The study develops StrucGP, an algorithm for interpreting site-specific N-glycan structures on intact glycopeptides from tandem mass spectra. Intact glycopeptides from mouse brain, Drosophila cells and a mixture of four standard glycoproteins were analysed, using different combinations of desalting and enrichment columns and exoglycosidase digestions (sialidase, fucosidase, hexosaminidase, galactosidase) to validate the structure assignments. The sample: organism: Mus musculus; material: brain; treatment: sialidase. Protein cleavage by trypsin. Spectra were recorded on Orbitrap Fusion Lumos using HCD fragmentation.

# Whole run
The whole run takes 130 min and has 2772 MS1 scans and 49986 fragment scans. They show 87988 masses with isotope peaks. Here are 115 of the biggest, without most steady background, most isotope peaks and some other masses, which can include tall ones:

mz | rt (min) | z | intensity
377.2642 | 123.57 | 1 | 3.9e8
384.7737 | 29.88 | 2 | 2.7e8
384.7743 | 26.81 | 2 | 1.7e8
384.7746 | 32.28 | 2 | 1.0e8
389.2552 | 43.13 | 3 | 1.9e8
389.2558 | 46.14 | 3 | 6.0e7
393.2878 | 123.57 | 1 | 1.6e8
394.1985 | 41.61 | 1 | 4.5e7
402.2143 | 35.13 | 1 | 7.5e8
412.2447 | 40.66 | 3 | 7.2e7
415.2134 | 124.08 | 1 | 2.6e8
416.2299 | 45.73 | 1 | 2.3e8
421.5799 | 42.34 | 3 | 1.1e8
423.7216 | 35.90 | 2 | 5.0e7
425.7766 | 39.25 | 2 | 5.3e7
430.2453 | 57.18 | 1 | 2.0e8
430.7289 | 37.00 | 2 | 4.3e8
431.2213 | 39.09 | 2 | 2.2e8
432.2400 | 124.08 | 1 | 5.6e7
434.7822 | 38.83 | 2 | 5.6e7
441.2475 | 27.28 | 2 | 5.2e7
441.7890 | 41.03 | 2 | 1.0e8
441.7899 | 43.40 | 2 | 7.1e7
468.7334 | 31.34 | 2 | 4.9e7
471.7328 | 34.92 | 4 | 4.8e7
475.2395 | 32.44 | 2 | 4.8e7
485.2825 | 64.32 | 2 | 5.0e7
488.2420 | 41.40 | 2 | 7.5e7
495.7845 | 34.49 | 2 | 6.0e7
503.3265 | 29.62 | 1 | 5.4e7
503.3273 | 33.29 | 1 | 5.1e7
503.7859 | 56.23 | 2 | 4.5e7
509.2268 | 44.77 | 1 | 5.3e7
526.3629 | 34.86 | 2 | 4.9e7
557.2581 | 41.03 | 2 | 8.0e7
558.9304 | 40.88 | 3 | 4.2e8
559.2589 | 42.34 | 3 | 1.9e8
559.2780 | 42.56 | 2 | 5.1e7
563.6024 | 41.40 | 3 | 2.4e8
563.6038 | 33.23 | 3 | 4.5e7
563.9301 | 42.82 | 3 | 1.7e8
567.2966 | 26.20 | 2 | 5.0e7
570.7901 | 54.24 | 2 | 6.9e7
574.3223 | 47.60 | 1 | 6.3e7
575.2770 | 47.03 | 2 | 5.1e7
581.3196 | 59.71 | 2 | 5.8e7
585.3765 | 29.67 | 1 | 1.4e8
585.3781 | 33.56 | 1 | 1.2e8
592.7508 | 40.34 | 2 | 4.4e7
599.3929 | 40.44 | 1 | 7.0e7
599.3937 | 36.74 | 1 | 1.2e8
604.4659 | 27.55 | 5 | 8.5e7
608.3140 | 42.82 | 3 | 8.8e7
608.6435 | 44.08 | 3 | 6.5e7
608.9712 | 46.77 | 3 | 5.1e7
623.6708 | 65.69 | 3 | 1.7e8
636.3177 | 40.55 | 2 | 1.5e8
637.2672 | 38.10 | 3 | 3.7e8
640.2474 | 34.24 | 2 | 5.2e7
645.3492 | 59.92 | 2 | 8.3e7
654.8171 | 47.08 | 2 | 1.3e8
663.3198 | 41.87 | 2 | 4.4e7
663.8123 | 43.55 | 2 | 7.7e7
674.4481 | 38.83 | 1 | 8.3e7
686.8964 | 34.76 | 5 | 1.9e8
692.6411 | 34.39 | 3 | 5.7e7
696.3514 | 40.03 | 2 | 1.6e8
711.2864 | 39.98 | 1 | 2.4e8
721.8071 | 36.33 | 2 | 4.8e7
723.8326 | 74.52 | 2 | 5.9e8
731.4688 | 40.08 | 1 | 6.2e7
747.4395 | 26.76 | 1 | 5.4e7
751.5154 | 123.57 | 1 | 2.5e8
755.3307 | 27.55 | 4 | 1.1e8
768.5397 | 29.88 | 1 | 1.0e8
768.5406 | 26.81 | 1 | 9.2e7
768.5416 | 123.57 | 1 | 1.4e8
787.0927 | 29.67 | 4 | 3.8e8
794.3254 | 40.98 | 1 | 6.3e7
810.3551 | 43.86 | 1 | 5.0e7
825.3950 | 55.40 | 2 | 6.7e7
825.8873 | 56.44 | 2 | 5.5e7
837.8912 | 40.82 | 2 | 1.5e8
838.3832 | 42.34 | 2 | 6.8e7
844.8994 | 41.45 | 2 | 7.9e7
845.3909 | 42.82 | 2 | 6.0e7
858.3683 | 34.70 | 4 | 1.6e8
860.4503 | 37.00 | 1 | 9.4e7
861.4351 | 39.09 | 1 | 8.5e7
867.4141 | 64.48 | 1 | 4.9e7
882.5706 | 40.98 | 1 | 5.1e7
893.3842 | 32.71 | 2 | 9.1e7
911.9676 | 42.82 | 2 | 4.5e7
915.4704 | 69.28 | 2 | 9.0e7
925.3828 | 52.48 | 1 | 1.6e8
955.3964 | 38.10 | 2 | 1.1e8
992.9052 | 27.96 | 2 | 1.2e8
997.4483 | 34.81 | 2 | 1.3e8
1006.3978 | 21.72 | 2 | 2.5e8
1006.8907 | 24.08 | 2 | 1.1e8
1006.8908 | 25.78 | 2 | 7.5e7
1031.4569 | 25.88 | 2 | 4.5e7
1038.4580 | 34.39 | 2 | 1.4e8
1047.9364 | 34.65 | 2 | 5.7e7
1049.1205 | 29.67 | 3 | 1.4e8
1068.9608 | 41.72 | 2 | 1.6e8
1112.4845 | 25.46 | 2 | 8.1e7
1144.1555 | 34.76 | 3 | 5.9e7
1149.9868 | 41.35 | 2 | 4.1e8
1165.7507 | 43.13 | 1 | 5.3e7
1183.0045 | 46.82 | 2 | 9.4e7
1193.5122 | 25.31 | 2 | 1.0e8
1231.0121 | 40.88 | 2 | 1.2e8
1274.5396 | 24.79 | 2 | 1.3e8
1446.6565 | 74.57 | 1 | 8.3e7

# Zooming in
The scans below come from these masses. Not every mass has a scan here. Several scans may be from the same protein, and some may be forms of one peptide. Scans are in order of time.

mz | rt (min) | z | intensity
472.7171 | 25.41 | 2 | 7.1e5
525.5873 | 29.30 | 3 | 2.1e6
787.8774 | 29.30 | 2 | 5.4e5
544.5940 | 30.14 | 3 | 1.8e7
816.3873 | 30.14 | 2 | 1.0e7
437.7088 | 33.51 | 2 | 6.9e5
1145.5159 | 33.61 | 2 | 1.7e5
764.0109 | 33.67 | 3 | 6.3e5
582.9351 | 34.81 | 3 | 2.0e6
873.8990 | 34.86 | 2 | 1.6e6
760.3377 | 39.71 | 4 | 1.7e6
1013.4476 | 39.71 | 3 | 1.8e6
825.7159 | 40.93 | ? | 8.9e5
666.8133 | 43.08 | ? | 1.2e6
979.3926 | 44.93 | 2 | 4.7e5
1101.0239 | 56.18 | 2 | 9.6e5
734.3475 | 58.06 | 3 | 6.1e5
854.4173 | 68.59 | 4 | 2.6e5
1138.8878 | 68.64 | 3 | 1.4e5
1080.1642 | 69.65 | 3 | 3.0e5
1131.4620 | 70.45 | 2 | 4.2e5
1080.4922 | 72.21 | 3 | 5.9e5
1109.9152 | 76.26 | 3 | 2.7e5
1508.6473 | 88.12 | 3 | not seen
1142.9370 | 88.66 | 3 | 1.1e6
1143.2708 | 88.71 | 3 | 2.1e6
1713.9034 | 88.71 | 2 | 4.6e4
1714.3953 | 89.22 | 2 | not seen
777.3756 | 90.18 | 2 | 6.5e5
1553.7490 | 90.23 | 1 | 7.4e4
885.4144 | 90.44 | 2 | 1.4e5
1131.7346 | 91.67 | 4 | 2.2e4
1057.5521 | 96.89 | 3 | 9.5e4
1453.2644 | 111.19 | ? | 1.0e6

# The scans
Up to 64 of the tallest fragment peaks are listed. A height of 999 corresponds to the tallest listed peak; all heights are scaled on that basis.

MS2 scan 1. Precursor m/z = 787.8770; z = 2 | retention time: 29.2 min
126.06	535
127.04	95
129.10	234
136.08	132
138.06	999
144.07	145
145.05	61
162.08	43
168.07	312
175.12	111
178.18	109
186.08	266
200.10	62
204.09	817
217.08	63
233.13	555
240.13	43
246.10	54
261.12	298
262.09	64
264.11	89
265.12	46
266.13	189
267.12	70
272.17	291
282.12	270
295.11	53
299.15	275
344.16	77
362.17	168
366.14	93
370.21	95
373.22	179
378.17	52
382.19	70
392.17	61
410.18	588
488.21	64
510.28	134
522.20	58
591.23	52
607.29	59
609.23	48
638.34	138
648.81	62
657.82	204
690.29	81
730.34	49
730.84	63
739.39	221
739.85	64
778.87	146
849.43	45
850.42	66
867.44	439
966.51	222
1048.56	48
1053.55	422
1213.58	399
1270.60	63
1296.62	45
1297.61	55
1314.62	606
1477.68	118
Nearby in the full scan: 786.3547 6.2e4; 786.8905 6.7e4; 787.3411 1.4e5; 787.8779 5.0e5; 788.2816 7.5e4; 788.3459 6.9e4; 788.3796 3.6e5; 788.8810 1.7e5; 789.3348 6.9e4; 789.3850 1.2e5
Candidates, best first:
- PYTC(cam)SVQTQHTPR 99%
Fragment assignments: 136.08 -> immonium Y | 175.12 -> y_1 | 233.13 -> a_2 | 261.12 -> b_2 | 262.09 -> TC(cam) internal | 265.12 -> YT internal | 266.13 -> QH internal | 272.17 -> y_2 | 344.16 -> b_3-18 | 362.17 -> b_3 | 373.22 -> y_3 | 510.28 -> y_4 | 522.20 -> b_4 | 591.23 -> b_5-18 | 607.29 -> y_10(2+) | 609.23 -> b_5 | 638.34 -> y_5 | 648.81 -> y_11-18(2+) | 657.82 -> y_11(2+) | 690.29 -> b_6-18 | 730.34 -> y_12-18(2+) | 730.84 -> y_12-18(2+)+i | 739.39 -> y_6 | 778.87 -> precursor-18(2+) | 849.43 -> y_7-18 | 850.42 -> y_7-17 | 867.44 -> y_7 | 966.51 -> y_8 | 1053.55 -> y_9 | 1213.58 -> y_10 | 1296.62 -> y_11-18 | 1297.61 -> y_11-17 | 1314.62 -> y_11 | 1477.68 -> y_12

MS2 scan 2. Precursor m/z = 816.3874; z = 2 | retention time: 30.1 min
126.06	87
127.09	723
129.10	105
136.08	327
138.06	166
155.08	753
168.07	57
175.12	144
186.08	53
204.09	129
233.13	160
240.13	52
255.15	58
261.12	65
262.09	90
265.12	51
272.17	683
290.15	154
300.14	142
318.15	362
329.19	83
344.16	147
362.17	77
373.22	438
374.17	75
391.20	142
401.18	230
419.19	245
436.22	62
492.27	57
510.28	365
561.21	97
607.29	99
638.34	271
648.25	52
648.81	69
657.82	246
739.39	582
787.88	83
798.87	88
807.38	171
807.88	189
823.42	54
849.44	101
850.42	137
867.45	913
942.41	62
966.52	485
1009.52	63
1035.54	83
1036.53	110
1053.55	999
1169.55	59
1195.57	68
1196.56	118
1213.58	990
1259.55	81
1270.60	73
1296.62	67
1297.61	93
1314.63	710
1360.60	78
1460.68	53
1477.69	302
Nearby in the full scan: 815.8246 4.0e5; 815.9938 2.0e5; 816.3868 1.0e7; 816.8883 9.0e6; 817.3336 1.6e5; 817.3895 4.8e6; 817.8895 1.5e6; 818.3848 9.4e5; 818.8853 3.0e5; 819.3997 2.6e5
Relative to scan 1, this peptide measures about 57.02 Da heavier. The peaks in common include scan 1's y_7, y_8, y_9, y_10, y_10(2+), y_11, y_11(2+) and y_12. Shifted by that mass: that scan's b_2 to 318.15 (b_3 here), b_3 to 419.19 (b_4 here).
Candidates, best first:
- GPYTC(cam)SVQTQHTPR 99%
Fragment assignments: 127.09 -> a_2 | 136.08 -> immonium Y | 155.08 -> b_2 | 175.12 -> y_1 | 233.13 -> PY-28 internal | 255.15 -> y_2-17 | 261.12 -> PY internal | 262.09 -> TC(cam) internal | 265.12 -> YT internal | 272.17 -> y_2 | 290.15 -> a_3 | 300.14 -> b_3-18 | 318.15 -> b_3 | 344.16 -> PYT-18 internal | 362.17 -> PYT internal | 373.22 -> y_3 | 391.20 -> a_4 | 401.18 -> b_4-18 | 419.19 -> b_4 | 492.27 -> y_4-18 | 510.28 -> y_4 | 561.21 -> b_5-18 | 607.29 -> y_10(2+) | 638.34 -> y_5 | 648.25 -> b_6-18 | 648.81 -> y_11-18(2+) | 657.82 -> y_11(2+) | 739.39 -> y_6 | 787.88 -> y_13(2+) | 807.38 -> precursor-18(2+) | 807.88 -> precursor-17(2+) | 849.44 -> y_7-18 | 850.42 -> y_7-17 | 867.45 -> y_7 | 966.52 -> y_8 | 1035.54 -> y_9-18 | 1036.53 -> y_9-17 | 1053.55 -> y_9 | 1195.57 -> y_10-18 | 1196.56 -> y_10-17 | 1213.58 -> y_10 | 1259.55 -> b_11 | 1296.62 -> y_11-18 | 1297.61 -> y_11-17 | 1314.63 -> y_11 | 1360.60 -> b_12 | 1477.69 -> y_12

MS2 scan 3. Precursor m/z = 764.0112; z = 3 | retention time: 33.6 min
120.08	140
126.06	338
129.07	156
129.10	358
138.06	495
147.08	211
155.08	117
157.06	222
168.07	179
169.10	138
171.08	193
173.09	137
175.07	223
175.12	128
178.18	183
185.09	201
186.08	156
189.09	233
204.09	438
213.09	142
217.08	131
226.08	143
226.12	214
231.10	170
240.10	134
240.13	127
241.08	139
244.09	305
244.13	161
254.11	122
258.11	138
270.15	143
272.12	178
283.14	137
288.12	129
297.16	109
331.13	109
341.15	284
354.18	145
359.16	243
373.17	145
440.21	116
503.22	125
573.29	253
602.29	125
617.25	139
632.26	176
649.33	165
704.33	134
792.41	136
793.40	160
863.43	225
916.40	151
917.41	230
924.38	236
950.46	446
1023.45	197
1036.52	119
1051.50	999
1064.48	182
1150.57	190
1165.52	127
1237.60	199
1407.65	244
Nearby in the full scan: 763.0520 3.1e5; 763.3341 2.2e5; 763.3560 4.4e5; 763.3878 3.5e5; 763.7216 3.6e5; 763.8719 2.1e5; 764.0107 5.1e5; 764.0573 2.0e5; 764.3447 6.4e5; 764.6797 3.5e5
Candidates, best first:
- SSSSTTASSSPSTVVHSAHSEAAD 60%
Fragment assignments: 147.08 -> a_2 | 157.06 -> b_2-18 | 175.07 -> b_2 | 244.09 -> b_3-18 | 258.11 -> y_3-18 | 331.13 -> b_4-18 | 704.33 -> y_14(2+) | 924.38 -> y_9 | 1023.45 -> y_10 | 1407.65 -> y_14

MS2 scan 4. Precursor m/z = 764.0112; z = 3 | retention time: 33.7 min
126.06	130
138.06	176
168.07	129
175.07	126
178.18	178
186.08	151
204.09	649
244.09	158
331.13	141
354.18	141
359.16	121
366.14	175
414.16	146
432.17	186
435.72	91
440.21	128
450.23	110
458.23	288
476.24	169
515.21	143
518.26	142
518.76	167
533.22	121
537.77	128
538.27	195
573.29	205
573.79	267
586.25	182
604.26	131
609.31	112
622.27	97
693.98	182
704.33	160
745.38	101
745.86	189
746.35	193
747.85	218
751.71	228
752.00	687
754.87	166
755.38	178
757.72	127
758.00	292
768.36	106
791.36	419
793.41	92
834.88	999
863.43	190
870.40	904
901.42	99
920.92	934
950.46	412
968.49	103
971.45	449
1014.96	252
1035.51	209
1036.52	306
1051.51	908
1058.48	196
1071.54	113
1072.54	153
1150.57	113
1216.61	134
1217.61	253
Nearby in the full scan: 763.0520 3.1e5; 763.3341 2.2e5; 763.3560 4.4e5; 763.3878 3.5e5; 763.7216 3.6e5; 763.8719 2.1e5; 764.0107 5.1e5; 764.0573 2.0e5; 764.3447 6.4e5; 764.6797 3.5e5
Candidates, best first:
- SSSSTTASSSPSTVVHSAHSEAAD 90%
Fragment assignments: 175.07 -> b_2 | 244.09 -> b_3-18 | 331.13 -> b_4-18 | 359.16 -> SSSP internal | 432.17 -> b_5-18 | 533.22 -> b_6-18 | 604.26 -> b_7-18 | 622.27 -> b_7 | 704.33 -> y_14(2+) | 747.85 -> y_15(2+) | 758.00 -> precursor-18(3+) | 791.36 -> y_16(2+) | 834.88 -> y_17(2+) | 870.40 -> y_18(2+) | 920.92 -> y_19(2+) | 971.45 -> y_20(2+) | 1014.96 -> y_21(2+) | 1058.48 -> y_22(2+)

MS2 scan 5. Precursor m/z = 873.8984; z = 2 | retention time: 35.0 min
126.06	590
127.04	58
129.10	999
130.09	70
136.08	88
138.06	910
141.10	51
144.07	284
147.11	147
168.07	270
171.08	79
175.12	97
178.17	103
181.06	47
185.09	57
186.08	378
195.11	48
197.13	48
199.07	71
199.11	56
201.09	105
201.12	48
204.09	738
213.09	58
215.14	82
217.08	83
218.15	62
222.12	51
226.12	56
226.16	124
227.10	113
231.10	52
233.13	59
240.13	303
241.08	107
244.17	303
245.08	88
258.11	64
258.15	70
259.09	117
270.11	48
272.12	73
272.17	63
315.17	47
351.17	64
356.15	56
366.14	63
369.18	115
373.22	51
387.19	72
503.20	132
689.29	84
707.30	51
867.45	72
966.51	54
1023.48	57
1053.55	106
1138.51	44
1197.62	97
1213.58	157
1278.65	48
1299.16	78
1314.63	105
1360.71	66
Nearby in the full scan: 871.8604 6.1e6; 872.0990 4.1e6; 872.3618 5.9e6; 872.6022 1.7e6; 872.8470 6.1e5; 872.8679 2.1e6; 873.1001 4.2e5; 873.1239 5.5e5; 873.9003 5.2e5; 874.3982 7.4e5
Compared with scan 2, this peptide measures about 115.02 Da heavier. The peaks in common include scan 2's y_1, y_2, y_3, y_7, y_8, y_9, y_10 and y_11. Moved by the same mass: that scan's b_2 to 270.11 (b_3 here).
Candidates, best first:
- DGPYTC(cam)SVQTQHTPR 90%
Fragment assignments: 136.08 -> immonium Y | 175.12 -> y_1 | 270.11 -> b_3 | 272.17 -> y_2 | 373.22 -> y_3 | 867.45 -> y_7 | 966.51 -> y_8 | 1053.55 -> y_9 | 1213.58 -> y_10 | 1314.63 -> y_11

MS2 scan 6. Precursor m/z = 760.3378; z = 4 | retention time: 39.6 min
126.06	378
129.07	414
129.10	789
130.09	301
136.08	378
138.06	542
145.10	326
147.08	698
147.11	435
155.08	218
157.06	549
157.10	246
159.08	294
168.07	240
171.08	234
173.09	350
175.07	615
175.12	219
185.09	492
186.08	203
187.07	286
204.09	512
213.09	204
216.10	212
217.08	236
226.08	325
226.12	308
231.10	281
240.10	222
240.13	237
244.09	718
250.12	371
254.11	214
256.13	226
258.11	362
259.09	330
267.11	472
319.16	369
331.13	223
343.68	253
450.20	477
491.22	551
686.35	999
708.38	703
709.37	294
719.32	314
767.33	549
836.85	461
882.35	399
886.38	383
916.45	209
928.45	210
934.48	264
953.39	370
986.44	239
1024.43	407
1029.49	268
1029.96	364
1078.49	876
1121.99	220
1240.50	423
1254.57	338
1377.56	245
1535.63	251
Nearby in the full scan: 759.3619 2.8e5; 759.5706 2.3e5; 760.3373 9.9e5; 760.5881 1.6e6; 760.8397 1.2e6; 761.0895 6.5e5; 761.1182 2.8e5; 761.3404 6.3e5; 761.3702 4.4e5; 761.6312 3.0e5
Relative to scan 4, the neutral mass is about 748.31 Da heavier. The peaks in common include scan 4's b_2. Moved by the same mass, divided by the ion's charge: scan 4's y_14(2+) to 1078.49 (y_21(2+) here), y_15(2+) to 1121.99 (y_22(2+) here).
Candidates, best first:
- SSSSTTASSSPSTVVHSAHSEAADSTEMGDK 99%
Fragment assignments: 129.10 -> y_1-18 | 130.09 -> y_1-17 | 145.10 -> TA-28 internal | 147.08 -> a_2 | 147.11 -> y_1 | 155.08 -> TA-18 internal | 157.06 -> b_2-18 | 157.10 -> SP-28 internal | 159.08 -> AS internal | 173.09 -> TA internal | 175.07 -> b_2 | 185.09 -> SP internal | 187.07 -> AD internal | 213.09 -> TE-18 internal | 217.08 -> SE internal | 231.10 -> TE internal | 244.09 -> b_3-18 | 258.11 -> AAD internal | 319.16 -> y_3 | 331.13 -> b_4-18 | 450.20 -> y_4 | 719.32 -> y_21(3+) | 767.33 -> y_7 | 836.85 -> y_16(2+) | 882.35 -> y_8 | 886.38 -> y_17(2+) | 953.39 -> y_9 | 986.44 -> y_19(2+) | 1024.43 -> y_10 | 1029.96 -> y_20(2+) | 1078.49 -> y_21(2+) | 1121.99 -> y_22(2+) | 1240.50 -> y_12 | 1377.56 -> y_13 | 1535.63 -> y_15

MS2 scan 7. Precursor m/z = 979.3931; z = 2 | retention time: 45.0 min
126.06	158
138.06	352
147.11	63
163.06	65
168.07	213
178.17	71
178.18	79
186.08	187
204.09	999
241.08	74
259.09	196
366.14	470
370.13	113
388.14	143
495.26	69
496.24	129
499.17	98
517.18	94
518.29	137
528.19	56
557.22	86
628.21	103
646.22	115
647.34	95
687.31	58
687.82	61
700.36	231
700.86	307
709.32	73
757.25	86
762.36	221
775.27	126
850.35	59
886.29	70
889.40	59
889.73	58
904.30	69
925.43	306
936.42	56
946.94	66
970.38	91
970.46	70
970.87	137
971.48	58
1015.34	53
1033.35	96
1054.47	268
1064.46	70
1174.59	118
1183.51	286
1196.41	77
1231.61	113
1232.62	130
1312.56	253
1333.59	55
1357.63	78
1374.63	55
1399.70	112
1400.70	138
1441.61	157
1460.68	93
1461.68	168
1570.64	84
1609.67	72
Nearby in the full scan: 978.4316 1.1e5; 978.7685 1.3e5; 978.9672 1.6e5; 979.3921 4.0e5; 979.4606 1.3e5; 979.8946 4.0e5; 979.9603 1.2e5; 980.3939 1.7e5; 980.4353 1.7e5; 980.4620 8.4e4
Candidates, best first:
- EEEEEEEEYDEGSNLK 99%
Fragment assignments: 147.11 -> y_1 | 241.08 -> b_2-18 | 259.09 -> b_2 | 370.13 -> b_3-18 | 388.14 -> b_3 | 499.17 -> b_4-18 | 517.18 -> b_4 | 518.29 -> y_5 | 628.21 -> b_5-18 | 646.22 -> b_5 | 647.34 -> y_6 | 757.25 -> b_6-18 | 762.36 -> y_7 | 775.27 -> b_6 | 850.35 -> y_14(2+) | 886.29 -> b_7-18 | 904.30 -> b_7 | 925.43 -> y_8 | 970.38 -> precursor-18(2+) | 970.87 -> precursor-17(2+) | 1015.34 -> b_8-18 | 1033.35 -> b_8 | 1054.47 -> y_9 | 1183.51 -> y_10 | 1196.41 -> b_9 | 1312.56 -> y_11 | 1441.61 -> y_12 | 1570.64 -> y_13

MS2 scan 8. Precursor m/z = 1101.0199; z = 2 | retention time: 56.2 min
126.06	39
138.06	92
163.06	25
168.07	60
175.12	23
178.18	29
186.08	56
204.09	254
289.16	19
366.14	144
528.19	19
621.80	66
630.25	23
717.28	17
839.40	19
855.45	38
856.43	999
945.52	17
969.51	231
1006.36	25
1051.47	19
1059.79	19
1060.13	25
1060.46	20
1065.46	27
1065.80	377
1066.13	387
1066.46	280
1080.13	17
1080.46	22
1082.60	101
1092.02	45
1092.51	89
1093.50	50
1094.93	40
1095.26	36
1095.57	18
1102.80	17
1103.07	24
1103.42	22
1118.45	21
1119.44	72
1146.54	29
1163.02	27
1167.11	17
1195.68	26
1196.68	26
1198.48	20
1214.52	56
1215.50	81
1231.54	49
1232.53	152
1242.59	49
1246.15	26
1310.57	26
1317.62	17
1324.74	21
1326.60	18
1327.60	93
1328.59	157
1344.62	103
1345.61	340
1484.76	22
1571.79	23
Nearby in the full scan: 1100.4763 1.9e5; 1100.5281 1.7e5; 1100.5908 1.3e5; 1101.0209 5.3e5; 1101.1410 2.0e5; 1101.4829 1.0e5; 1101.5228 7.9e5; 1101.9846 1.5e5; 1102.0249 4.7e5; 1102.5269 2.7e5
Candidates, best first:
- NTNDANSC(cam)Q(deam)IIIPQNQ(deam)VNR 45%
- NTNDANSC(cam)Q(deam)IIIPQN(deam)QVNR 30%
- NTNDANSC(cam)Q(deam)IIIPQ(deam)NQVNR 25%
Too few site-determining ions to place the modification firmly.
Fragment assignments for the leading candidate: 175.12 -> y_1 | 289.16 -> y_2 | 630.25 -> b_6 | 717.28 -> b_7 | 839.40 -> y_7-17 | 856.43 -> y_7 | 969.51 -> y_8 | 1006.36 -> b_9 | 1082.60 -> y_9 | 1092.02 -> precursor-18(2+) | 1092.51 -> precursor-17(2+) | 1119.44 -> b_10 | 1195.68 -> y_10 | 1196.68 -> y_10+i | 1214.52 -> b_11-18 | 1215.50 -> b_11-17 | 1232.53 -> b_11 | 1317.62 -> a_12 | 1324.74 -> y_11 | 1327.60 -> b_12-18 | 1328.59 -> b_12-17 | 1345.61 -> b_12 | 1484.76 -> y_12 | 1571.79 -> y_13

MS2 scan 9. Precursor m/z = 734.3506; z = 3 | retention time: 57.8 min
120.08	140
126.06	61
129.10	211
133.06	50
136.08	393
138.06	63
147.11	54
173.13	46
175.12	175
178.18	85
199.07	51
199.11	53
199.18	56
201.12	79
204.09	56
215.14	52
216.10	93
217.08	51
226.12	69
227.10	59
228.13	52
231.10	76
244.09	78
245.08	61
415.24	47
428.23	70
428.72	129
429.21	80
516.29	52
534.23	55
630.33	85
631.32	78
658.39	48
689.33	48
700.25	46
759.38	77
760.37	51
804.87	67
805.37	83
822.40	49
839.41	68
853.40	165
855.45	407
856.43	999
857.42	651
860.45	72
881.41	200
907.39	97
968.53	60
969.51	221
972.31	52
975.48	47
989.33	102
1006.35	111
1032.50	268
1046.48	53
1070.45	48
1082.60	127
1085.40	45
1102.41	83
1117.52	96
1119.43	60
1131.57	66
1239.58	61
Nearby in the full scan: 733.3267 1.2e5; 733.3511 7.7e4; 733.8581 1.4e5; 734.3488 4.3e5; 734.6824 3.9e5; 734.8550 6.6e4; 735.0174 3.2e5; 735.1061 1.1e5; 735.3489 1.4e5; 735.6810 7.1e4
Candidates, best first:
- NTN(deam)DANSC(cam)QIIIPQN(deam)QVNR 15%
- NTNDAN(deam)SC(cam)QIIIPQN(deam)QVNR 15%
- NTNDANSC(cam)Q(deam)IIIPQN(deam)QVNR 15%
- NTN(deam)DANSC(cam)QIIIPQ(deam)NQVNR 10%
Too few site-determining ions to place the modification firmly.
Fragment assignments for the leading candidate: 175.12 -> y_1 | 199.07 -> b_2-17 | 216.10 -> b_2 | 428.72 -> y_7(2+) | 516.29 -> y_4 | 631.32 -> y_5 | 700.25 -> b_7-18 | 759.38 -> y_6 | 839.41 -> y_7-17 | 856.43 -> y_7 | 969.51 -> y_8 | 989.33 -> b_9-17 | 1006.35 -> b_9 | 1082.60 -> y_9 | 1102.41 -> b_10-17

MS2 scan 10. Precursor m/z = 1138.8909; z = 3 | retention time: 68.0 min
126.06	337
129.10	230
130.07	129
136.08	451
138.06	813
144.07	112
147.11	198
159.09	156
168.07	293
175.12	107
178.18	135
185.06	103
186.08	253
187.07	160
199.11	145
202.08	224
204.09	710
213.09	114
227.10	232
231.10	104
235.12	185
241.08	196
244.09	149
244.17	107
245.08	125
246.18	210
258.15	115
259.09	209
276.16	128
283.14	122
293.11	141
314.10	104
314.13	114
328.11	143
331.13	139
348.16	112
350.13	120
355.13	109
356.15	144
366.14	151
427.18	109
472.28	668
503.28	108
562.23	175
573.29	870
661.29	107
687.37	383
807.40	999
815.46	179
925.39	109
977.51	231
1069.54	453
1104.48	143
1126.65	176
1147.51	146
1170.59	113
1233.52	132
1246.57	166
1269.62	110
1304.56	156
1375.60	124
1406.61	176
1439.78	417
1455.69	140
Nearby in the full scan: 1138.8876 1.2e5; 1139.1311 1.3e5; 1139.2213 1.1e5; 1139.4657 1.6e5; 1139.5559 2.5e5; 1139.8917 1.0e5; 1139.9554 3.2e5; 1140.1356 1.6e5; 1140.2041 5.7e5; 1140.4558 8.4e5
Candidates, best first:
- AFQ(deam)FVETHGEVC(cam)PANWTPESPTIKPSPTASK 85%
Fragment assignments: 129.10 -> y_1-18 | 147.11 -> y_1 | 159.09 -> immonium W | 283.14 -> PAN internal | 314.13 -> PES internal | 348.16 -> b_3 | 503.28 -> y_5 | 573.29 -> y_6-17 | 687.37 -> y_7 | 815.46 -> y_8 | 1126.65 -> y_11 | 1147.51 -> b_10 | 1246.57 -> b_11 | 1406.61 -> b_12 | 1439.78 -> y_14

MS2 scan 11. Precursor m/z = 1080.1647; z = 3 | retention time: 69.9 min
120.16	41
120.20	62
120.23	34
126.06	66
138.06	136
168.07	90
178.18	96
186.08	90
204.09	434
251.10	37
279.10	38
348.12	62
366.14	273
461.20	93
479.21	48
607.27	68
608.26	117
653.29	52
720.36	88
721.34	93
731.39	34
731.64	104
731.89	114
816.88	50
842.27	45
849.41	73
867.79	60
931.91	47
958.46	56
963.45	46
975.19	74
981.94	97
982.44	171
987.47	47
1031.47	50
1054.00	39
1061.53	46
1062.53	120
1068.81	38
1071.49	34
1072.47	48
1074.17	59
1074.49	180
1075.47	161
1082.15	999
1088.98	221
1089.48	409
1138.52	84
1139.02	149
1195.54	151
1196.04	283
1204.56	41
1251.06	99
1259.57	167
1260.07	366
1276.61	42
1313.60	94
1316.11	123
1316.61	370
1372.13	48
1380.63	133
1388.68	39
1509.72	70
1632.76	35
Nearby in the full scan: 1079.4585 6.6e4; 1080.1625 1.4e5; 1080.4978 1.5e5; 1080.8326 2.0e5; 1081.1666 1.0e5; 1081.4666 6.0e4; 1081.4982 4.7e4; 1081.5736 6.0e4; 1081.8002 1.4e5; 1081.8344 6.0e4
Candidates, best first:
- DYSLQIQ(deam)NVDVTDDGPYTC(cam)SVQTQHTPR 50%
- DYSLQ(deam)IQNVDVTDDGPYTC(cam)SVQTQHTPR 30%
Too few site-determining ions to place the modification firmly.
Fragment assignments for the leading candidate: 251.10 -> a_2 | 279.10 -> b_2 | 348.12 -> b_3-18 | 461.20 -> b_4-18 | 479.21 -> b_4 | 607.27 -> b_5 | 720.36 -> b_6 | 958.46 -> y_25(3+) | 963.45 -> b_8 | 981.94 -> y_17(2+) | 982.44 -> y_17(2+)+i | 987.47 -> y_26(3+) | 1031.47 -> y_18(2+) | 1074.17 -> precursor-18(3+) | 1074.49 -> precursor-17(3+) | 1088.98 -> y_19(2+) | 1089.48 -> y_19(2+)+i | 1138.52 -> y_20(2+) | 1139.02 -> y_20(2+)+i | 1195.54 -> y_21(2+) | 1196.04 -> y_21(2+)+i | 1251.06 -> y_22-18(2+) | 1259.57 -> b_11-17 | 1260.07 -> y_22(2+) | 1276.61 -> b_11 | 1316.61 -> y_23(2+) | 1372.13 -> y_24-17(2+) | 1380.63 -> y_24(2+)

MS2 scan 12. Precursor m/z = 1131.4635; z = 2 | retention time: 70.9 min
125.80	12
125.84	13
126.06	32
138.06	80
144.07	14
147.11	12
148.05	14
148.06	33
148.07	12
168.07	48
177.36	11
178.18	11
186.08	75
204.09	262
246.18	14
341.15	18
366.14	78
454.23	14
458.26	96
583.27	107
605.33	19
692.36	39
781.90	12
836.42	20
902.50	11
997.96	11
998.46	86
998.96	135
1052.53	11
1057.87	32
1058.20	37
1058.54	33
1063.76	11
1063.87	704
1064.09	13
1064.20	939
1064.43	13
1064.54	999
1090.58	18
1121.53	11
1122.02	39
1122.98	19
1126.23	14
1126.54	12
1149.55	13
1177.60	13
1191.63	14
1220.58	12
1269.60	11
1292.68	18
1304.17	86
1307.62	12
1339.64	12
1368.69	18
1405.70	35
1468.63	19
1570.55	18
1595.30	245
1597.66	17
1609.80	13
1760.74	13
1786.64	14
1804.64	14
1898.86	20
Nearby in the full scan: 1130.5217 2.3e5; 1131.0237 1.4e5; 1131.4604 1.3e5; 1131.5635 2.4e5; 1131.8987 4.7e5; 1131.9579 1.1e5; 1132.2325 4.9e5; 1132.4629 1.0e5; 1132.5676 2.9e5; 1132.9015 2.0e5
Candidates, best first:
- DQ(deam)AGEYEC(cam)SAEN(deam)DVSFPDVK 80%
Fragment assignments: 147.11 -> y_1 | 246.18 -> y_2 | 458.26 -> y_4 | 605.33 -> y_5 | 692.36 -> y_6 | 1468.63 -> y_13 | 1570.55 -> b_14 | 1597.66 -> y_14 | 1760.74 -> y_15 | 1786.64 -> b_16-18 | 1804.64 -> b_16

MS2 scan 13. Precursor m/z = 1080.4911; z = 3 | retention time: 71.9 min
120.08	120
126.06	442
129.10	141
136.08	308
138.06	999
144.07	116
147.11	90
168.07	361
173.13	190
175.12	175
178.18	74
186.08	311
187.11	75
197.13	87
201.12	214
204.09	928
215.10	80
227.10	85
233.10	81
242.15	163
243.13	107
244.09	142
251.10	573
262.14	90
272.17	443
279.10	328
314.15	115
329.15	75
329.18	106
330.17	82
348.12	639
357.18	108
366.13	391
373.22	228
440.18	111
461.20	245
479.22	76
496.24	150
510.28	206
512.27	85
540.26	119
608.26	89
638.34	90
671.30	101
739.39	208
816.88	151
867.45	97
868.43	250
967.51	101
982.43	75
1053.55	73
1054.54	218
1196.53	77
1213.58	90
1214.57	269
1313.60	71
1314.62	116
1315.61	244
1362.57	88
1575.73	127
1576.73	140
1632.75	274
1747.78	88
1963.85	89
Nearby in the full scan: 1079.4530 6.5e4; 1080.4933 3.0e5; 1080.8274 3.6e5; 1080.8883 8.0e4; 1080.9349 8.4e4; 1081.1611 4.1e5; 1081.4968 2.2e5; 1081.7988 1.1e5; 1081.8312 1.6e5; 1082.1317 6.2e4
Relative to scan 5, this peptide measures about 1492.67 Da heavier. The peaks in common include scan 5's y_1, y_2 and y_3.
Candidates, best first:
- DYSLQ(deam)IQNVDVTDDGPYTC(cam)SVQ(deam)TQHTPR 80%
- DYSLQIQN(deam)VDVTDDGPYTC(cam)SVQ(deam)TQHTPR 15%
Too few site-determining ions to place the modification firmly.
Fragment assignments for the leading candidate: 136.08 -> immonium Y | 173.13 -> SL-28 internal | 175.12 -> y_1 | 187.11 -> SV internal | 201.12 -> SL internal | 215.10 -> VD internal | 242.15 -> IQ internal | 243.13 -> LQ(deam) internal | 251.10 -> a_2 | 272.17 -> y_2 | 279.10 -> b_2 | 329.15 -> NVD internal | 330.17 -> SLQ(deam) internal | 348.12 -> b_3-18 | 366.13 -> b_3 | 373.22 -> y_3 | 461.20 -> b_4-18 | 479.22 -> b_4 | 510.28 -> y_4 | 608.26 -> b_5 | 638.34 -> y_5 | 739.39 -> y_6 | 816.88 -> y_14(2+) | 868.43 -> y_7 | 967.51 -> y_8 | 982.43 -> y_17(2+) | 1054.54 -> y_9 | 1214.57 -> y_10 | 1315.61 -> y_11 | 1575.73 -> y_13 | 1576.73 -> y_13+i | 1632.75 -> y_14 | 1747.78 -> y_15 | 1963.85 -> y_17

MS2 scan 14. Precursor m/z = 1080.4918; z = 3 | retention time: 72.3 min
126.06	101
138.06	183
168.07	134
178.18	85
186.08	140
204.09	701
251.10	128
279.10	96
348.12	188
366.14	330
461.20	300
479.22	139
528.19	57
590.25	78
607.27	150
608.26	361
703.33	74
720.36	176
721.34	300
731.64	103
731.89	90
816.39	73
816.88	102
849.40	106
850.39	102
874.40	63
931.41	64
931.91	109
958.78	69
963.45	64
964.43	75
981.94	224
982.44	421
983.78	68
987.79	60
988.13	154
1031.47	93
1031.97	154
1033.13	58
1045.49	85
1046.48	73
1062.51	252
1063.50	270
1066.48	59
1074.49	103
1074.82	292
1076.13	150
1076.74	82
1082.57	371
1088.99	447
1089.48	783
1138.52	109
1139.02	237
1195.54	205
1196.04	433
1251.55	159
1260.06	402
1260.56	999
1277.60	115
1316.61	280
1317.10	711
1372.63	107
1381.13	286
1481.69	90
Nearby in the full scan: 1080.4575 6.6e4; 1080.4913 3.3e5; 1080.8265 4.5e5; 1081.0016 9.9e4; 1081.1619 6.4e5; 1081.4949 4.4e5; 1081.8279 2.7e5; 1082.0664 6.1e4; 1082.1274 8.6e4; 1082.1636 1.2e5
Candidates, best first:
- DYSLQ(deam)IQNVDVTDDGPYTC(cam)SVQ(deam)TQHTPR 30%
- DYSLQ(deam)IQNVDVTDDGPYTC(cam)SVQTQ(deam)HTPR 25%
- DYSLQIQ(deam)NVDVTDDGPYTC(cam)SVQ(deam)TQHTPR 15%
- DYSLQIQ(deam)NVDVTDDGPYTC(cam)SVQTQ(deam)HTPR 15%
Too few site-determining ions to place the modification firmly.
Fragment assignments for the leading candidate: 251.10 -> a_2 | 279.10 -> b_2 | 348.12 -> b_3-18 | 461.20 -> b_4-18 | 479.22 -> b_4 | 590.25 -> b_5-18 | 608.26 -> b_5 | 703.33 -> b_6-18 | 721.34 -> b_6 | 816.88 -> y_14(2+) | 849.40 -> b_7 | 874.40 -> y_15(2+) | 931.91 -> y_16(2+) | 958.78 -> y_25(3+) | 963.45 -> b_8 | 982.44 -> y_17(2+) | 987.79 -> y_26(3+) | 988.13 -> y_26(3+)+i | 1031.97 -> y_18(2+) | 1045.49 -> b_9-17 | 1062.51 -> b_9 | 1074.49 -> precursor-18(3+) | 1074.82 -> precursor-17(3+) | 1089.48 -> y_19(2+) | 1139.02 -> y_20(2+) | 1196.04 -> y_21(2+) | 1251.55 -> y_22-17(2+) | 1260.06 -> y_22(2+) | 1260.56 -> y_22(2+)+i | 1316.61 -> y_23(2+) | 1317.10 -> y_23(2+)+i | 1372.63 -> y_24-17(2+) | 1381.13 -> y_24(2+)

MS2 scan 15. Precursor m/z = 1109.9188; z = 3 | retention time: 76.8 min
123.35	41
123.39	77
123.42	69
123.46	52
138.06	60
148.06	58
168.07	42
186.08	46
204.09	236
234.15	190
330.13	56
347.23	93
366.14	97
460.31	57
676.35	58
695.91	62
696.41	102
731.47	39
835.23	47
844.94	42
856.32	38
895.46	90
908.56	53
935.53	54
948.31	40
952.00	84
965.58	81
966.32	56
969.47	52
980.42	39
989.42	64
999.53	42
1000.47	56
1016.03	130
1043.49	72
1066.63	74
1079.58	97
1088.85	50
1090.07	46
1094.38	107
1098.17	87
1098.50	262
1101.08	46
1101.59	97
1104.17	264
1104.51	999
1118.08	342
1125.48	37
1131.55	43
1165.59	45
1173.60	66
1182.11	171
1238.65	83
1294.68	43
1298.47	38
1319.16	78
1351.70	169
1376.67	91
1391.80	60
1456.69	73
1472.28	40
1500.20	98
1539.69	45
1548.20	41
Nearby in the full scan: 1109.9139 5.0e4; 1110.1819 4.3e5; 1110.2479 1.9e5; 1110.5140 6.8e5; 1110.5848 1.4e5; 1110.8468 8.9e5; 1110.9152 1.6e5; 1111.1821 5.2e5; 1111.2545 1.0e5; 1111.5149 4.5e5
Candidates, best first:
- GVNIGGAGSYIYEKPQ(deam)TEAPQ(deam)VTGPIEVPVVR 25%
- GVN(deam)IGGAGSYIYEKPQTEAPQ(deam)VTGPIEVPVVR 10%
- GVN(deam)IGGAGSYIYEKPQ(deam)TEAPQVTGPIEVPVVR 10%
- GVN(deam)IGGAGSYIYEKPQTEAPQVTGPIEVPVVR at M+1 5%
Fragment assignments for the leading candidate: 696.41 -> y_13(2+) | 908.56 -> y_8 | 965.58 -> y_9 | 1066.63 -> y_10 | 1079.58 -> y_20-18(2+) | 1131.55 -> b_22(2+) | 1351.70 -> y_24(2+) | 1391.80 -> y_13

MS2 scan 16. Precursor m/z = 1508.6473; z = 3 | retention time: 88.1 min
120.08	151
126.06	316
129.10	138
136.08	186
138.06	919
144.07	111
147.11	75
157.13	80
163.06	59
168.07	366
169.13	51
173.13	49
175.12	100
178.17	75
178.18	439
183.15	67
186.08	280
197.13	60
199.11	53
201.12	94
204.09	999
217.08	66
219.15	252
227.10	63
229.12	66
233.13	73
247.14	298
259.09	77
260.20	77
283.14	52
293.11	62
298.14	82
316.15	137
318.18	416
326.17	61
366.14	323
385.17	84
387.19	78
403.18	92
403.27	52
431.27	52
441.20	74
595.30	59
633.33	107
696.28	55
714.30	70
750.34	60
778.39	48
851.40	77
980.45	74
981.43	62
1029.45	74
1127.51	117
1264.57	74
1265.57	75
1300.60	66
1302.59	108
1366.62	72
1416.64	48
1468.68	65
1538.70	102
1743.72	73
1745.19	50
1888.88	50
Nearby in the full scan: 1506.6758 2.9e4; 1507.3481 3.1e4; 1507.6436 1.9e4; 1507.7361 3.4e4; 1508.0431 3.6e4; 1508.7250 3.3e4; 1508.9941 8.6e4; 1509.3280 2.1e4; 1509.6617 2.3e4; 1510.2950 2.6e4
Candidates, best first:
- FVAISDLYEPIDDGSESQ(deam)VFC(cam)SC(cam)SYDATTHFETTC(cam)NDIK at M+1 75%
- FVAISDLYEPIDDGSESQ(deam)VFC(cam)SC(cam)SYDATTHFETTC(cam)N(deam)DIK 10%
The extra dalton could be deamidation or an isotope peak.
Fragment assignments for the leading candidate: 120.08 -> immonium F | 129.10 -> y_1-18 | 136.08 -> immonium Y | 147.11 -> y_1 | 219.15 -> a_2 | 247.14 -> b_2 | 260.20 -> y_2 | 316.15 -> y_5-18(2+) | 318.18 -> b_3 | 326.17 -> PID internal | 387.19 -> AISD internal | 403.27 -> a_4 | 431.27 -> b_4 | 441.20 -> PIDD internal | 633.33 -> b_6 | 750.34 -> y_6 | 851.40 -> y_7 | 980.45 -> y_8 | 1127.51 -> y_9 | 1264.57 -> y_10 | 1265.57 -> y_10+i

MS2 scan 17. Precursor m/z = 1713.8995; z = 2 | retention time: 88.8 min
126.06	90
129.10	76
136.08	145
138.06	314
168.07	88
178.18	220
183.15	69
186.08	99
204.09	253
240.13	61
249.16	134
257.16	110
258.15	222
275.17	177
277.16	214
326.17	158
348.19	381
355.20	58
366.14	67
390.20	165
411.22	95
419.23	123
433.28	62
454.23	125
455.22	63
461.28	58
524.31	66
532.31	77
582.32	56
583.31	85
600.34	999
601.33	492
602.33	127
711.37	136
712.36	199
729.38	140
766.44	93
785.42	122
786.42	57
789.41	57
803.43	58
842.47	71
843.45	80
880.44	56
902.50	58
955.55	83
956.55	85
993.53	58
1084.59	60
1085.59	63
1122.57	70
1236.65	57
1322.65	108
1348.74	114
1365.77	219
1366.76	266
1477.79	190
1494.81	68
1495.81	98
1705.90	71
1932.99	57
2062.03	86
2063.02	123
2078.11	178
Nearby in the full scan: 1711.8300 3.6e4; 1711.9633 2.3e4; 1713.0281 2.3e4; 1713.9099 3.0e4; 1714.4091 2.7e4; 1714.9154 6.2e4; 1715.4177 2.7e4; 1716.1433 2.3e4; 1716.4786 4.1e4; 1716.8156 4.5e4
Candidates, best first:
- YIAIASTTVETAEPEKEVEPALELLEPIDQK 90%
Fragment assignments: 129.10 -> y_1-18 | 136.08 -> immonium Y | 249.16 -> a_2 | 257.16 -> y_2-18 | 258.15 -> y_2-17 | 275.17 -> y_2 | 277.16 -> b_2 | 326.17 -> VEP internal | 348.19 -> b_3 | 355.20 -> PEK internal | 390.20 -> y_3 | 411.22 -> EPAL internal | 433.28 -> a_4 | 454.23 -> PIDQ internal | 455.22 -> EVEP internal | 461.28 -> b_4 | 524.31 -> PALEL internal | 532.31 -> b_5 | 582.32 -> y_5-18 | 583.31 -> y_5-17 | 600.34 -> y_5 | 601.33 -> b_6-18 | 711.37 -> y_6-18 | 712.36 -> y_6-17 | 729.38 -> y_6 | 803.43 -> b_8-18 | 842.47 -> y_7 | 902.50 -> b_9-18 | 955.55 -> y_8 | 956.55 -> y_8+i | 1084.59 -> y_9 | 1085.59 -> y_9+i | 1348.74 -> y_12-17 | 1365.77 -> y_12 | 1366.76 -> y_12+i | 1477.79 -> y_13-17 | 1494.81 -> y_13 | 1495.81 -> y_13+i | 1705.90 -> y_15-17 | 1932.99 -> b_18 | 2062.03 -> b_19

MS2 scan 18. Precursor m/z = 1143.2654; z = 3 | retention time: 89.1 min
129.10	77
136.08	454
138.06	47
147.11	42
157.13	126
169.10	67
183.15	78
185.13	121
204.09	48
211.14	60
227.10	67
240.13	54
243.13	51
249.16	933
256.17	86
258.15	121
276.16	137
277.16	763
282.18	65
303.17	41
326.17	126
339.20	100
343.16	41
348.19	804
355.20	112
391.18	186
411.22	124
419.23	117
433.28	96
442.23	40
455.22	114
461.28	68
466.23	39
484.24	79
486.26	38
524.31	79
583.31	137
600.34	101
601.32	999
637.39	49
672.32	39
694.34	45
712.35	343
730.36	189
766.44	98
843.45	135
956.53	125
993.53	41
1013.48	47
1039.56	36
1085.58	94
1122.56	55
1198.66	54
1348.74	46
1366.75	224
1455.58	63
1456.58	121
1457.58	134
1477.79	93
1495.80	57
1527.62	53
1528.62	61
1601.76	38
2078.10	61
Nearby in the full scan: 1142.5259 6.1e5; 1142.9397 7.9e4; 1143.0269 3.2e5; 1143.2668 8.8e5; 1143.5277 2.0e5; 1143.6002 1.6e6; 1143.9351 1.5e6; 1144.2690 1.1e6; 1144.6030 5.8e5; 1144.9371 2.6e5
Compared with scan 17, the neutral mass is about 0.99 Da heavier. Recurring here: scan 17's b_2, b_3 and b_4. Moved by the same mass: that scan's y_2 to 276.16, y_3 to 391.18, y_5 to 601.32, y_6 to 730.36, y_7 to 843.45.
Candidates, best first:
- YIAIASTTVETAEPEKEVEPALELLEPIDQ(deam)K 99%
Fragment assignments: 129.10 -> y_1-18 | 136.08 -> immonium Y | 147.11 -> y_1 | 157.13 -> IA-28 internal | 169.10 -> PA internal | 183.15 -> PI-28 internal | 185.13 -> IA internal | 211.14 -> PI internal | 227.10 -> EP internal | 243.13 -> LE internal | 249.16 -> a_2 | 256.17 -> AIA internal | 258.15 -> y_2-18 | 276.16 -> y_2 | 277.16 -> b_2 | 282.18 -> PAL internal | 326.17 -> VEP internal | 348.19 -> b_3 | 355.20 -> PEK internal | 391.18 -> y_3 | 411.22 -> EPAL internal | 433.28 -> a_4 | 455.22 -> EVEP internal | 461.28 -> b_4 | 484.24 -> EPEK internal | 486.26 -> y_4-18 | 524.31 -> PALEL internal | 583.31 -> y_5-18 | 601.32 -> y_5 | 637.39 -> PALELL internal | 712.35 -> y_6-18 | 730.36 -> y_6 | 843.45 -> y_7 | 956.53 -> y_8 | 1039.56 -> y_18(2+) | 1085.58 -> y_9 | 1198.66 -> y_10 | 1348.74 -> y_12-18 | 1366.75 -> y_12 | 1477.79 -> y_13-18 | 1495.80 -> y_13 | 2078.10 -> y_18

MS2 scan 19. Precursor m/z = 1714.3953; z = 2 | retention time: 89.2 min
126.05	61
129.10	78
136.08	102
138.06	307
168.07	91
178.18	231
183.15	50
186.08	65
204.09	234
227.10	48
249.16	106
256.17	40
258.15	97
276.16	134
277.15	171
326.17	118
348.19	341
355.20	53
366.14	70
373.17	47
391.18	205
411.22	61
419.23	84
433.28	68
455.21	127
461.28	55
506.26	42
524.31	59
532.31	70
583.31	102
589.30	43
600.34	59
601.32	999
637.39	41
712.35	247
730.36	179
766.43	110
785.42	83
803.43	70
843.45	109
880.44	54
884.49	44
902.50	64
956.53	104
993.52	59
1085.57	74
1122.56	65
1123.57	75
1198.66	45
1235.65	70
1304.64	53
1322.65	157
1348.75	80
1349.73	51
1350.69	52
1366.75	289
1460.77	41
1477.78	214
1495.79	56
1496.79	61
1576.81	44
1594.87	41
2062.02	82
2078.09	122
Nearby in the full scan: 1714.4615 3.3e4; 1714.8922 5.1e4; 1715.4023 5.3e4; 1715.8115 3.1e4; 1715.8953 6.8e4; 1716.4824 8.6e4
The same neutral mass as scan 18, at another charge and at about the same time. The peaks in common include that scan's y_6, y_7, y_8, y_9, y_10, y_12, y_13 and y_18.
Candidates, best first:
- YIAIASTTVETAEPEKEVEPALELLEPIDQ(deam)K 99%
Fragment assignments: 129.10 -> y_1-18 | 136.08 -> immonium Y | 227.10 -> EP internal | 249.16 -> a_2 | 256.17 -> AIA internal | 258.15 -> y_2-18 | 276.16 -> y_2 | 277.15 -> b_2 | 326.17 -> VEP internal | 348.19 -> b_3 | 355.20 -> PEK internal | 373.17 -> y_3-18 | 391.18 -> y_3 | 411.22 -> EPAL internal | 433.28 -> a_4 | 455.21 -> EVEP internal | 461.28 -> b_4 | 524.31 -> PALEL internal | 532.31 -> b_5 | 583.31 -> y_5-18 | 601.32 -> y_5 | 637.39 -> PALELL internal | 712.35 -> y_6-18 | 730.36 -> y_6 | 803.43 -> b_8-18 | 843.45 -> y_7 | 902.50 -> b_9-18 | 956.53 -> y_8 | 1085.57 -> y_9 | 1198.66 -> y_10 | 1350.69 -> b_13 | 1366.75 -> y_12 | 1477.78 -> y_13-18 | 1495.79 -> y_13 | 1496.79 -> y_13+i | 1576.81 -> b_29(2+) | 1594.87 -> y_14 | 2062.02 -> b_19 | 2078.09 -> y_18

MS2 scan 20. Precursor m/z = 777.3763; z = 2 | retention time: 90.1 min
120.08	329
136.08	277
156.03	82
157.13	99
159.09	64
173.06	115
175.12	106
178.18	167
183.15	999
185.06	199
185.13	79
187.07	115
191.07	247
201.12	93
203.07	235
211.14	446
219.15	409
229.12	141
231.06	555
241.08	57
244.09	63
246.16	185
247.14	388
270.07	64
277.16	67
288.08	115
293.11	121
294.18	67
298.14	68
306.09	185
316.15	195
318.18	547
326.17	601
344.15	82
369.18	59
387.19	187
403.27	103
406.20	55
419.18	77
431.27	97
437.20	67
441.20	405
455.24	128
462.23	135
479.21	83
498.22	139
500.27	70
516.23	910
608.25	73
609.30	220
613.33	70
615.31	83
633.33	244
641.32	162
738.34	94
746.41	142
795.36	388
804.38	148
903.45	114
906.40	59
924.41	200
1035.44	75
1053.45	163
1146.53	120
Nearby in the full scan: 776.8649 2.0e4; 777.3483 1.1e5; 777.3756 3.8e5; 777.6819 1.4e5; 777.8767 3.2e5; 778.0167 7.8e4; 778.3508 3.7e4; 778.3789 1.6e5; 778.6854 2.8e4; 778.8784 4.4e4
Candidates, best first:
- FVAISDLYEPIDDG 99%
Fragment assignments: 120.08 -> immonium F | 136.08 -> immonium Y | 173.06 -> y_2-18 | 191.07 -> y_2 | 219.15 -> a_2 | 247.14 -> b_2 | 288.08 -> y_3-18 | 298.14 -> ISD-18 internal | 306.09 -> y_3 | 316.15 -> ISD internal | 318.18 -> b_3 | 326.17 -> PID internal | 344.15 -> IDD internal | 387.19 -> AISD internal | 403.27 -> a_4 | 406.20 -> LYE internal | 419.18 -> y_4 | 431.27 -> b_4 | 441.20 -> PIDD internal | 479.21 -> SDLY internal | 498.22 -> y_5-18 | 516.23 -> y_5 | 615.31 -> b_6-18 | 633.33 -> b_6 | 746.41 -> b_7

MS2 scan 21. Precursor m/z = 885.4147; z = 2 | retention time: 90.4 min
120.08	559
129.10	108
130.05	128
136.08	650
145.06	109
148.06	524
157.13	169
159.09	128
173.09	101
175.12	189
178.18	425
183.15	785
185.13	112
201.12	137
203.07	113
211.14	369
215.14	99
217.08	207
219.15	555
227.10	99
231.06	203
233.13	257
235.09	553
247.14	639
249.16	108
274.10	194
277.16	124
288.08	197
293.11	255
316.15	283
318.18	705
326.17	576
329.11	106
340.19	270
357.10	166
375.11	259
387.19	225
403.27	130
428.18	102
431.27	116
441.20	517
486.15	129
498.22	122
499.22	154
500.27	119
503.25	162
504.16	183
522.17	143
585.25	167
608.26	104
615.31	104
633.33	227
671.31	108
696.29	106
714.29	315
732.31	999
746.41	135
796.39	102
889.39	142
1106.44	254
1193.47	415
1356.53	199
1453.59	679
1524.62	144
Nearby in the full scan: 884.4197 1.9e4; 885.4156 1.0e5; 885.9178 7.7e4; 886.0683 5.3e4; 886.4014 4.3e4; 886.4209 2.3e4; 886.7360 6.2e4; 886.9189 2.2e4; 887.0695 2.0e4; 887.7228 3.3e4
Against scan 20, this peptide measures about 216.08 Da heavier. Shared peaks include that scan's b_2, b_3, b_4, b_6 and b_7. Moved by the same mass: that scan's y_3 to 522.17 (y_5 here), y_5 to 732.31 (y_7 here).
Candidates, best first:
- FVAISDLYEPIDDGSE 99%
Fragment assignments: 120.08 -> immonium F | 130.05 -> y_1-18 | 136.08 -> immonium Y | 145.06 -> GS internal | 148.06 -> y_1 | 157.13 -> AI-28 internal | 183.15 -> PI-28 internal | 185.13 -> AI internal | 201.12 -> IS internal | 203.07 -> SD internal | 211.14 -> PI internal | 217.08 -> y_2-18 | 219.15 -> a_2 | 227.10 -> EP internal | 231.06 -> DD internal | 235.09 -> y_2 | 247.14 -> b_2 | 249.16 -> LY-28 internal | 274.10 -> y_3-18 | 277.16 -> LY internal | 288.08 -> DDG internal | 293.11 -> YE internal | 316.15 -> ISD internal | 318.18 -> b_3 | 326.17 -> PID internal | 340.19 -> EPI internal | 375.11 -> DDGS internal | 387.19 -> AISD internal | 403.27 -> a_4 | 431.27 -> b_4 | 441.20 -> PIDD internal | 498.22 -> PIDDG internal | 503.25 -> LYEP internal | 504.16 -> y_5-18 | 522.17 -> y_5 | 585.25 -> PIDDGS internal | 615.31 -> b_6-18 | 633.33 -> b_6 | 714.29 -> y_7-18 | 732.31 -> y_7 | 746.41 -> b_7

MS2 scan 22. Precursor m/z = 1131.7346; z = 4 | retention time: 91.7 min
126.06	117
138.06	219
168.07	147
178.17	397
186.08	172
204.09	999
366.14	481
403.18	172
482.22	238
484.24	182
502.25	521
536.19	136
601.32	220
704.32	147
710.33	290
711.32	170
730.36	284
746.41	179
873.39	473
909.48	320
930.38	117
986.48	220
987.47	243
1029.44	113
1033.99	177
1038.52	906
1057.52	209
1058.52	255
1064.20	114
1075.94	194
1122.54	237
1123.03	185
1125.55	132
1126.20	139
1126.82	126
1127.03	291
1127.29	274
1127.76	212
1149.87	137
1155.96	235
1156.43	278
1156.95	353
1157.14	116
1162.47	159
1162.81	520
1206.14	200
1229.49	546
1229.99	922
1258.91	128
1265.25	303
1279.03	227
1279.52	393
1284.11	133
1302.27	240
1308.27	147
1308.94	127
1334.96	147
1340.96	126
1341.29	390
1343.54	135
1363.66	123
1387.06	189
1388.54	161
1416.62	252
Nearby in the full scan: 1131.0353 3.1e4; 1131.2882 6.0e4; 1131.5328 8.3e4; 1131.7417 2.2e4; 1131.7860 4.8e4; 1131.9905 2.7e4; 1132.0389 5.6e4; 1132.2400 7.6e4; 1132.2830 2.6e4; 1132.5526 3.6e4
Candidates, best first:
- FVAISDLYEPIDDGSESQ(deam)VFC(cam)SC(cam)SYDATTHFETTC(cam)N(deam)DIK 75%
- FVAISDLYEPIDDGSESQVFC(cam)SC(cam)SYDATTHFETTC(cam)N(deam)DIK at M+1 5%
The extra dalton could be deamidation or an isotope peak.
Fragment assignments for the leading candidate: 746.41 -> b_7 | 909.48 -> b_8 | 1038.52 -> b_9 | 1075.94 -> y_18(2+) | 1155.96 -> y_19(2+) | 1162.81 -> y_30(3+) | 1229.49 -> y_20(2+) | 1229.99 -> y_20(2+)+i | 1279.03 -> y_21(2+) | 1279.52 -> y_21(2+)+i | 1343.54 -> y_22(2+) | 1363.66 -> b_12 | 1387.06 -> y_23(2+)

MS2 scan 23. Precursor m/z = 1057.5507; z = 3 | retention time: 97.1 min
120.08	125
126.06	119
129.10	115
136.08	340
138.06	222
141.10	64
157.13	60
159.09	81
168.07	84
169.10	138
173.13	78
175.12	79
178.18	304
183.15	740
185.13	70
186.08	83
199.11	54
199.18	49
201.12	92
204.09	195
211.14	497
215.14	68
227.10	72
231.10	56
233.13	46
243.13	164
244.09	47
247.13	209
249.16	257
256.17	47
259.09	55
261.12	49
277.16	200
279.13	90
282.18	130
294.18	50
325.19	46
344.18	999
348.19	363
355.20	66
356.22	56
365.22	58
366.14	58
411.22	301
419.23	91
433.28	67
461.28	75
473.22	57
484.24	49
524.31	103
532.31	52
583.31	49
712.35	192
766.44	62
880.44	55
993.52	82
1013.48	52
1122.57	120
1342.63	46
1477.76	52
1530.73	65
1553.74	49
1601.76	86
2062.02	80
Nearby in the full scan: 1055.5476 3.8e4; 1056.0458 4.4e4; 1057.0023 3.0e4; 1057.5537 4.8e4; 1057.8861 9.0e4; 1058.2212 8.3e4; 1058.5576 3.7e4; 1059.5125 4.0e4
Relative to scan 17, the neutral mass is about 256.15 Da lighter. Recurring here: that scan's b_2, b_3, b_4, b_5 and b_19. Moved by the same mass: that scan's y_5 to 344.18 (y_3 here), y_6 to 473.22 (y_4 here).
Candidates, best first:
- YIAIASTTVETAEPEKEVEPALELLEPID 90%
Fragment assignments: 136.08 -> immonium Y | 247.13 -> y_2 | 249.16 -> a_2 | 256.17 -> AIA internal | 277.16 -> b_2 | 282.18 -> PAL internal | 344.18 -> y_3 | 348.19 -> b_3 | 355.20 -> PEK internal | 356.22 -> LEL internal | 411.22 -> EPAL internal | 433.28 -> a_4 | 461.28 -> b_4 | 473.22 -> y_4 | 484.24 -> EPEK internal | 524.31 -> PALEL internal | 532.31 -> b_5 | 583.31 -> PEKEV internal | 712.35 -> PEKEVE internal | 2062.02 -> b_19

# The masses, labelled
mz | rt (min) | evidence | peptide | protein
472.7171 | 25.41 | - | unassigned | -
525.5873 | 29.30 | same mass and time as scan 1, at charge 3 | PYTC(cam)SVQTQHTPR | Negr1
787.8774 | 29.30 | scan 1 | PYTC(cam)SVQTQHTPR | Negr1
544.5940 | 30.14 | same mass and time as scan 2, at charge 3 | GPYTC(cam)SVQTQHTPR | Negr1
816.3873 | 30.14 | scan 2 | GPYTC(cam)SVQTQHTPR | Negr1
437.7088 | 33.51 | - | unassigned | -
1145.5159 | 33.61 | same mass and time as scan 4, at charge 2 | SSSSTTASSSPSTVVHSAHSEAAD | Madd
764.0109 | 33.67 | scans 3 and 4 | SSSSTTASSSPSTVVHSAHSEAAD | Madd
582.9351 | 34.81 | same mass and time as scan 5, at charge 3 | DGPYTC(cam)SVQTQHTPR | Negr1
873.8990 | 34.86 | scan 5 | DGPYTC(cam)SVQTQHTPR | Negr1
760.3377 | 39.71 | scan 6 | SSSSTTASSSPSTVVHSAHSEAADSTEMGDK | Madd
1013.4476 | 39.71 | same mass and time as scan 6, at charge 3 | SSSSTTASSSPSTVVHSAHSEAADSTEMGDK | Madd
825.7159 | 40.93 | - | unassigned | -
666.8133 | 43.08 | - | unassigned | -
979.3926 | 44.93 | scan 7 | EEEEEEEEYDEGSNLK | Mlec
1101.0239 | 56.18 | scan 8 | NTNDANSC(cam)Q(deam)IIIPQNQ(deam)VNR (site uncertain) | Gdi1 (or a close relative)
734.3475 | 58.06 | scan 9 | NTN(deam)DANSC(cam)QIIIPQN(deam)QVNR (only a guess) | Gdi1 (or a close relative), if the peptide is right
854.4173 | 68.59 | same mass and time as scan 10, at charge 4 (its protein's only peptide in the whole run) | AFQ(deam)FVETHGEVC(cam)PANWTPESPTIKPSPTASK | Prdx3 (rests on one peptide)
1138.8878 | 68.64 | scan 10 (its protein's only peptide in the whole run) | AFQ(deam)FVETHGEVC(cam)PANWTPESPTIKPSPTASK | Prdx3 (rests on one peptide)
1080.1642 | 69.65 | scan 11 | DYSLQIQ(deam)NVDVTDDGPYTC(cam)SVQTQHTPR (uncertain) | Negr1, if the peptide is right
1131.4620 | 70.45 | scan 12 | DQ(deam)AGEYEC(cam)SAEN(deam)DVSFPDVK (uncertain) | Negr1, if the peptide is right
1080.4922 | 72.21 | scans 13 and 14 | DYSLQ(deam)IQNVDVTDDGPYTC(cam)SVQ(deam)TQHTPR (site uncertain) | Negr1
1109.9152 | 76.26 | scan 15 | GVNIGGAGSYIYEKPQ(deam)TEAPQ(deam)VTGPIEVPVVR (only a guess) | Crip2, if the peptide is right
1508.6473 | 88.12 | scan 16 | FVAISDLYEPIDDGSESQ(deam)VFC(cam)SC(cam)SYDATTHFETTC(cam)NDIK at M+1 (uncertain) | Gdi1
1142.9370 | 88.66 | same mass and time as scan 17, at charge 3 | YIAIASTTVETAEPEKEVEPALELLEPIDQK | Gdi1
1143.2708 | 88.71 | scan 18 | YIAIASTTVETAEPEKEVEPALELLEPIDQ(deam)K | Gdi1
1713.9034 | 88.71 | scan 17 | YIAIASTTVETAEPEKEVEPALELLEPIDQK | Gdi1
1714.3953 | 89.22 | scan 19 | YIAIASTTVETAEPEKEVEPALELLEPIDQ(deam)K | Gdi1
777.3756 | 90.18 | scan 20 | FVAISDLYEPIDDG | Gdi1
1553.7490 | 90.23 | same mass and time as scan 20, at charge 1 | FVAISDLYEPIDDG | Gdi1
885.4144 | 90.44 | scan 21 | FVAISDLYEPIDDGSE | Gdi1
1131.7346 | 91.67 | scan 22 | FVAISDLYEPIDDGSESQ(deam)VFC(cam)SC(cam)SYDATTHFETTC(cam)N(deam)DIK (uncertain) | Gdi1, if the peptide is right
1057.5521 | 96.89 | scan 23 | YIAIASTTVETAEPEKEVEPALELLEPID | Gdi1
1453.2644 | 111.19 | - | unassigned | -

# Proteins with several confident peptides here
- Scans 1, 2, 5, 13 and 14: 4 peptides of Neuronal growth regulator 1 (Negr1, Q80Z24). These scans cover residues 94-121 of its 348 residues. Scans 11 and 12 may belong here too.
- Scans 4 and 6: 2 peptides of MAP kinase-activating death domain protein (Madd, Q80U28). These scans cover residues 699-729 of its 1577 residues. Scan 3 may belong here too.
- Scans 8, 16, 17, 18, 19, 20, 21 and 23: 6 peptides of Rab GDP dissociation inhibitor alpha (Gdi1, P50396). These scans cover residues 310-328 and 349-418 of its 447 residues. 1 of the peptides could also come from a close relative. Scans 9 and 22 may belong here too.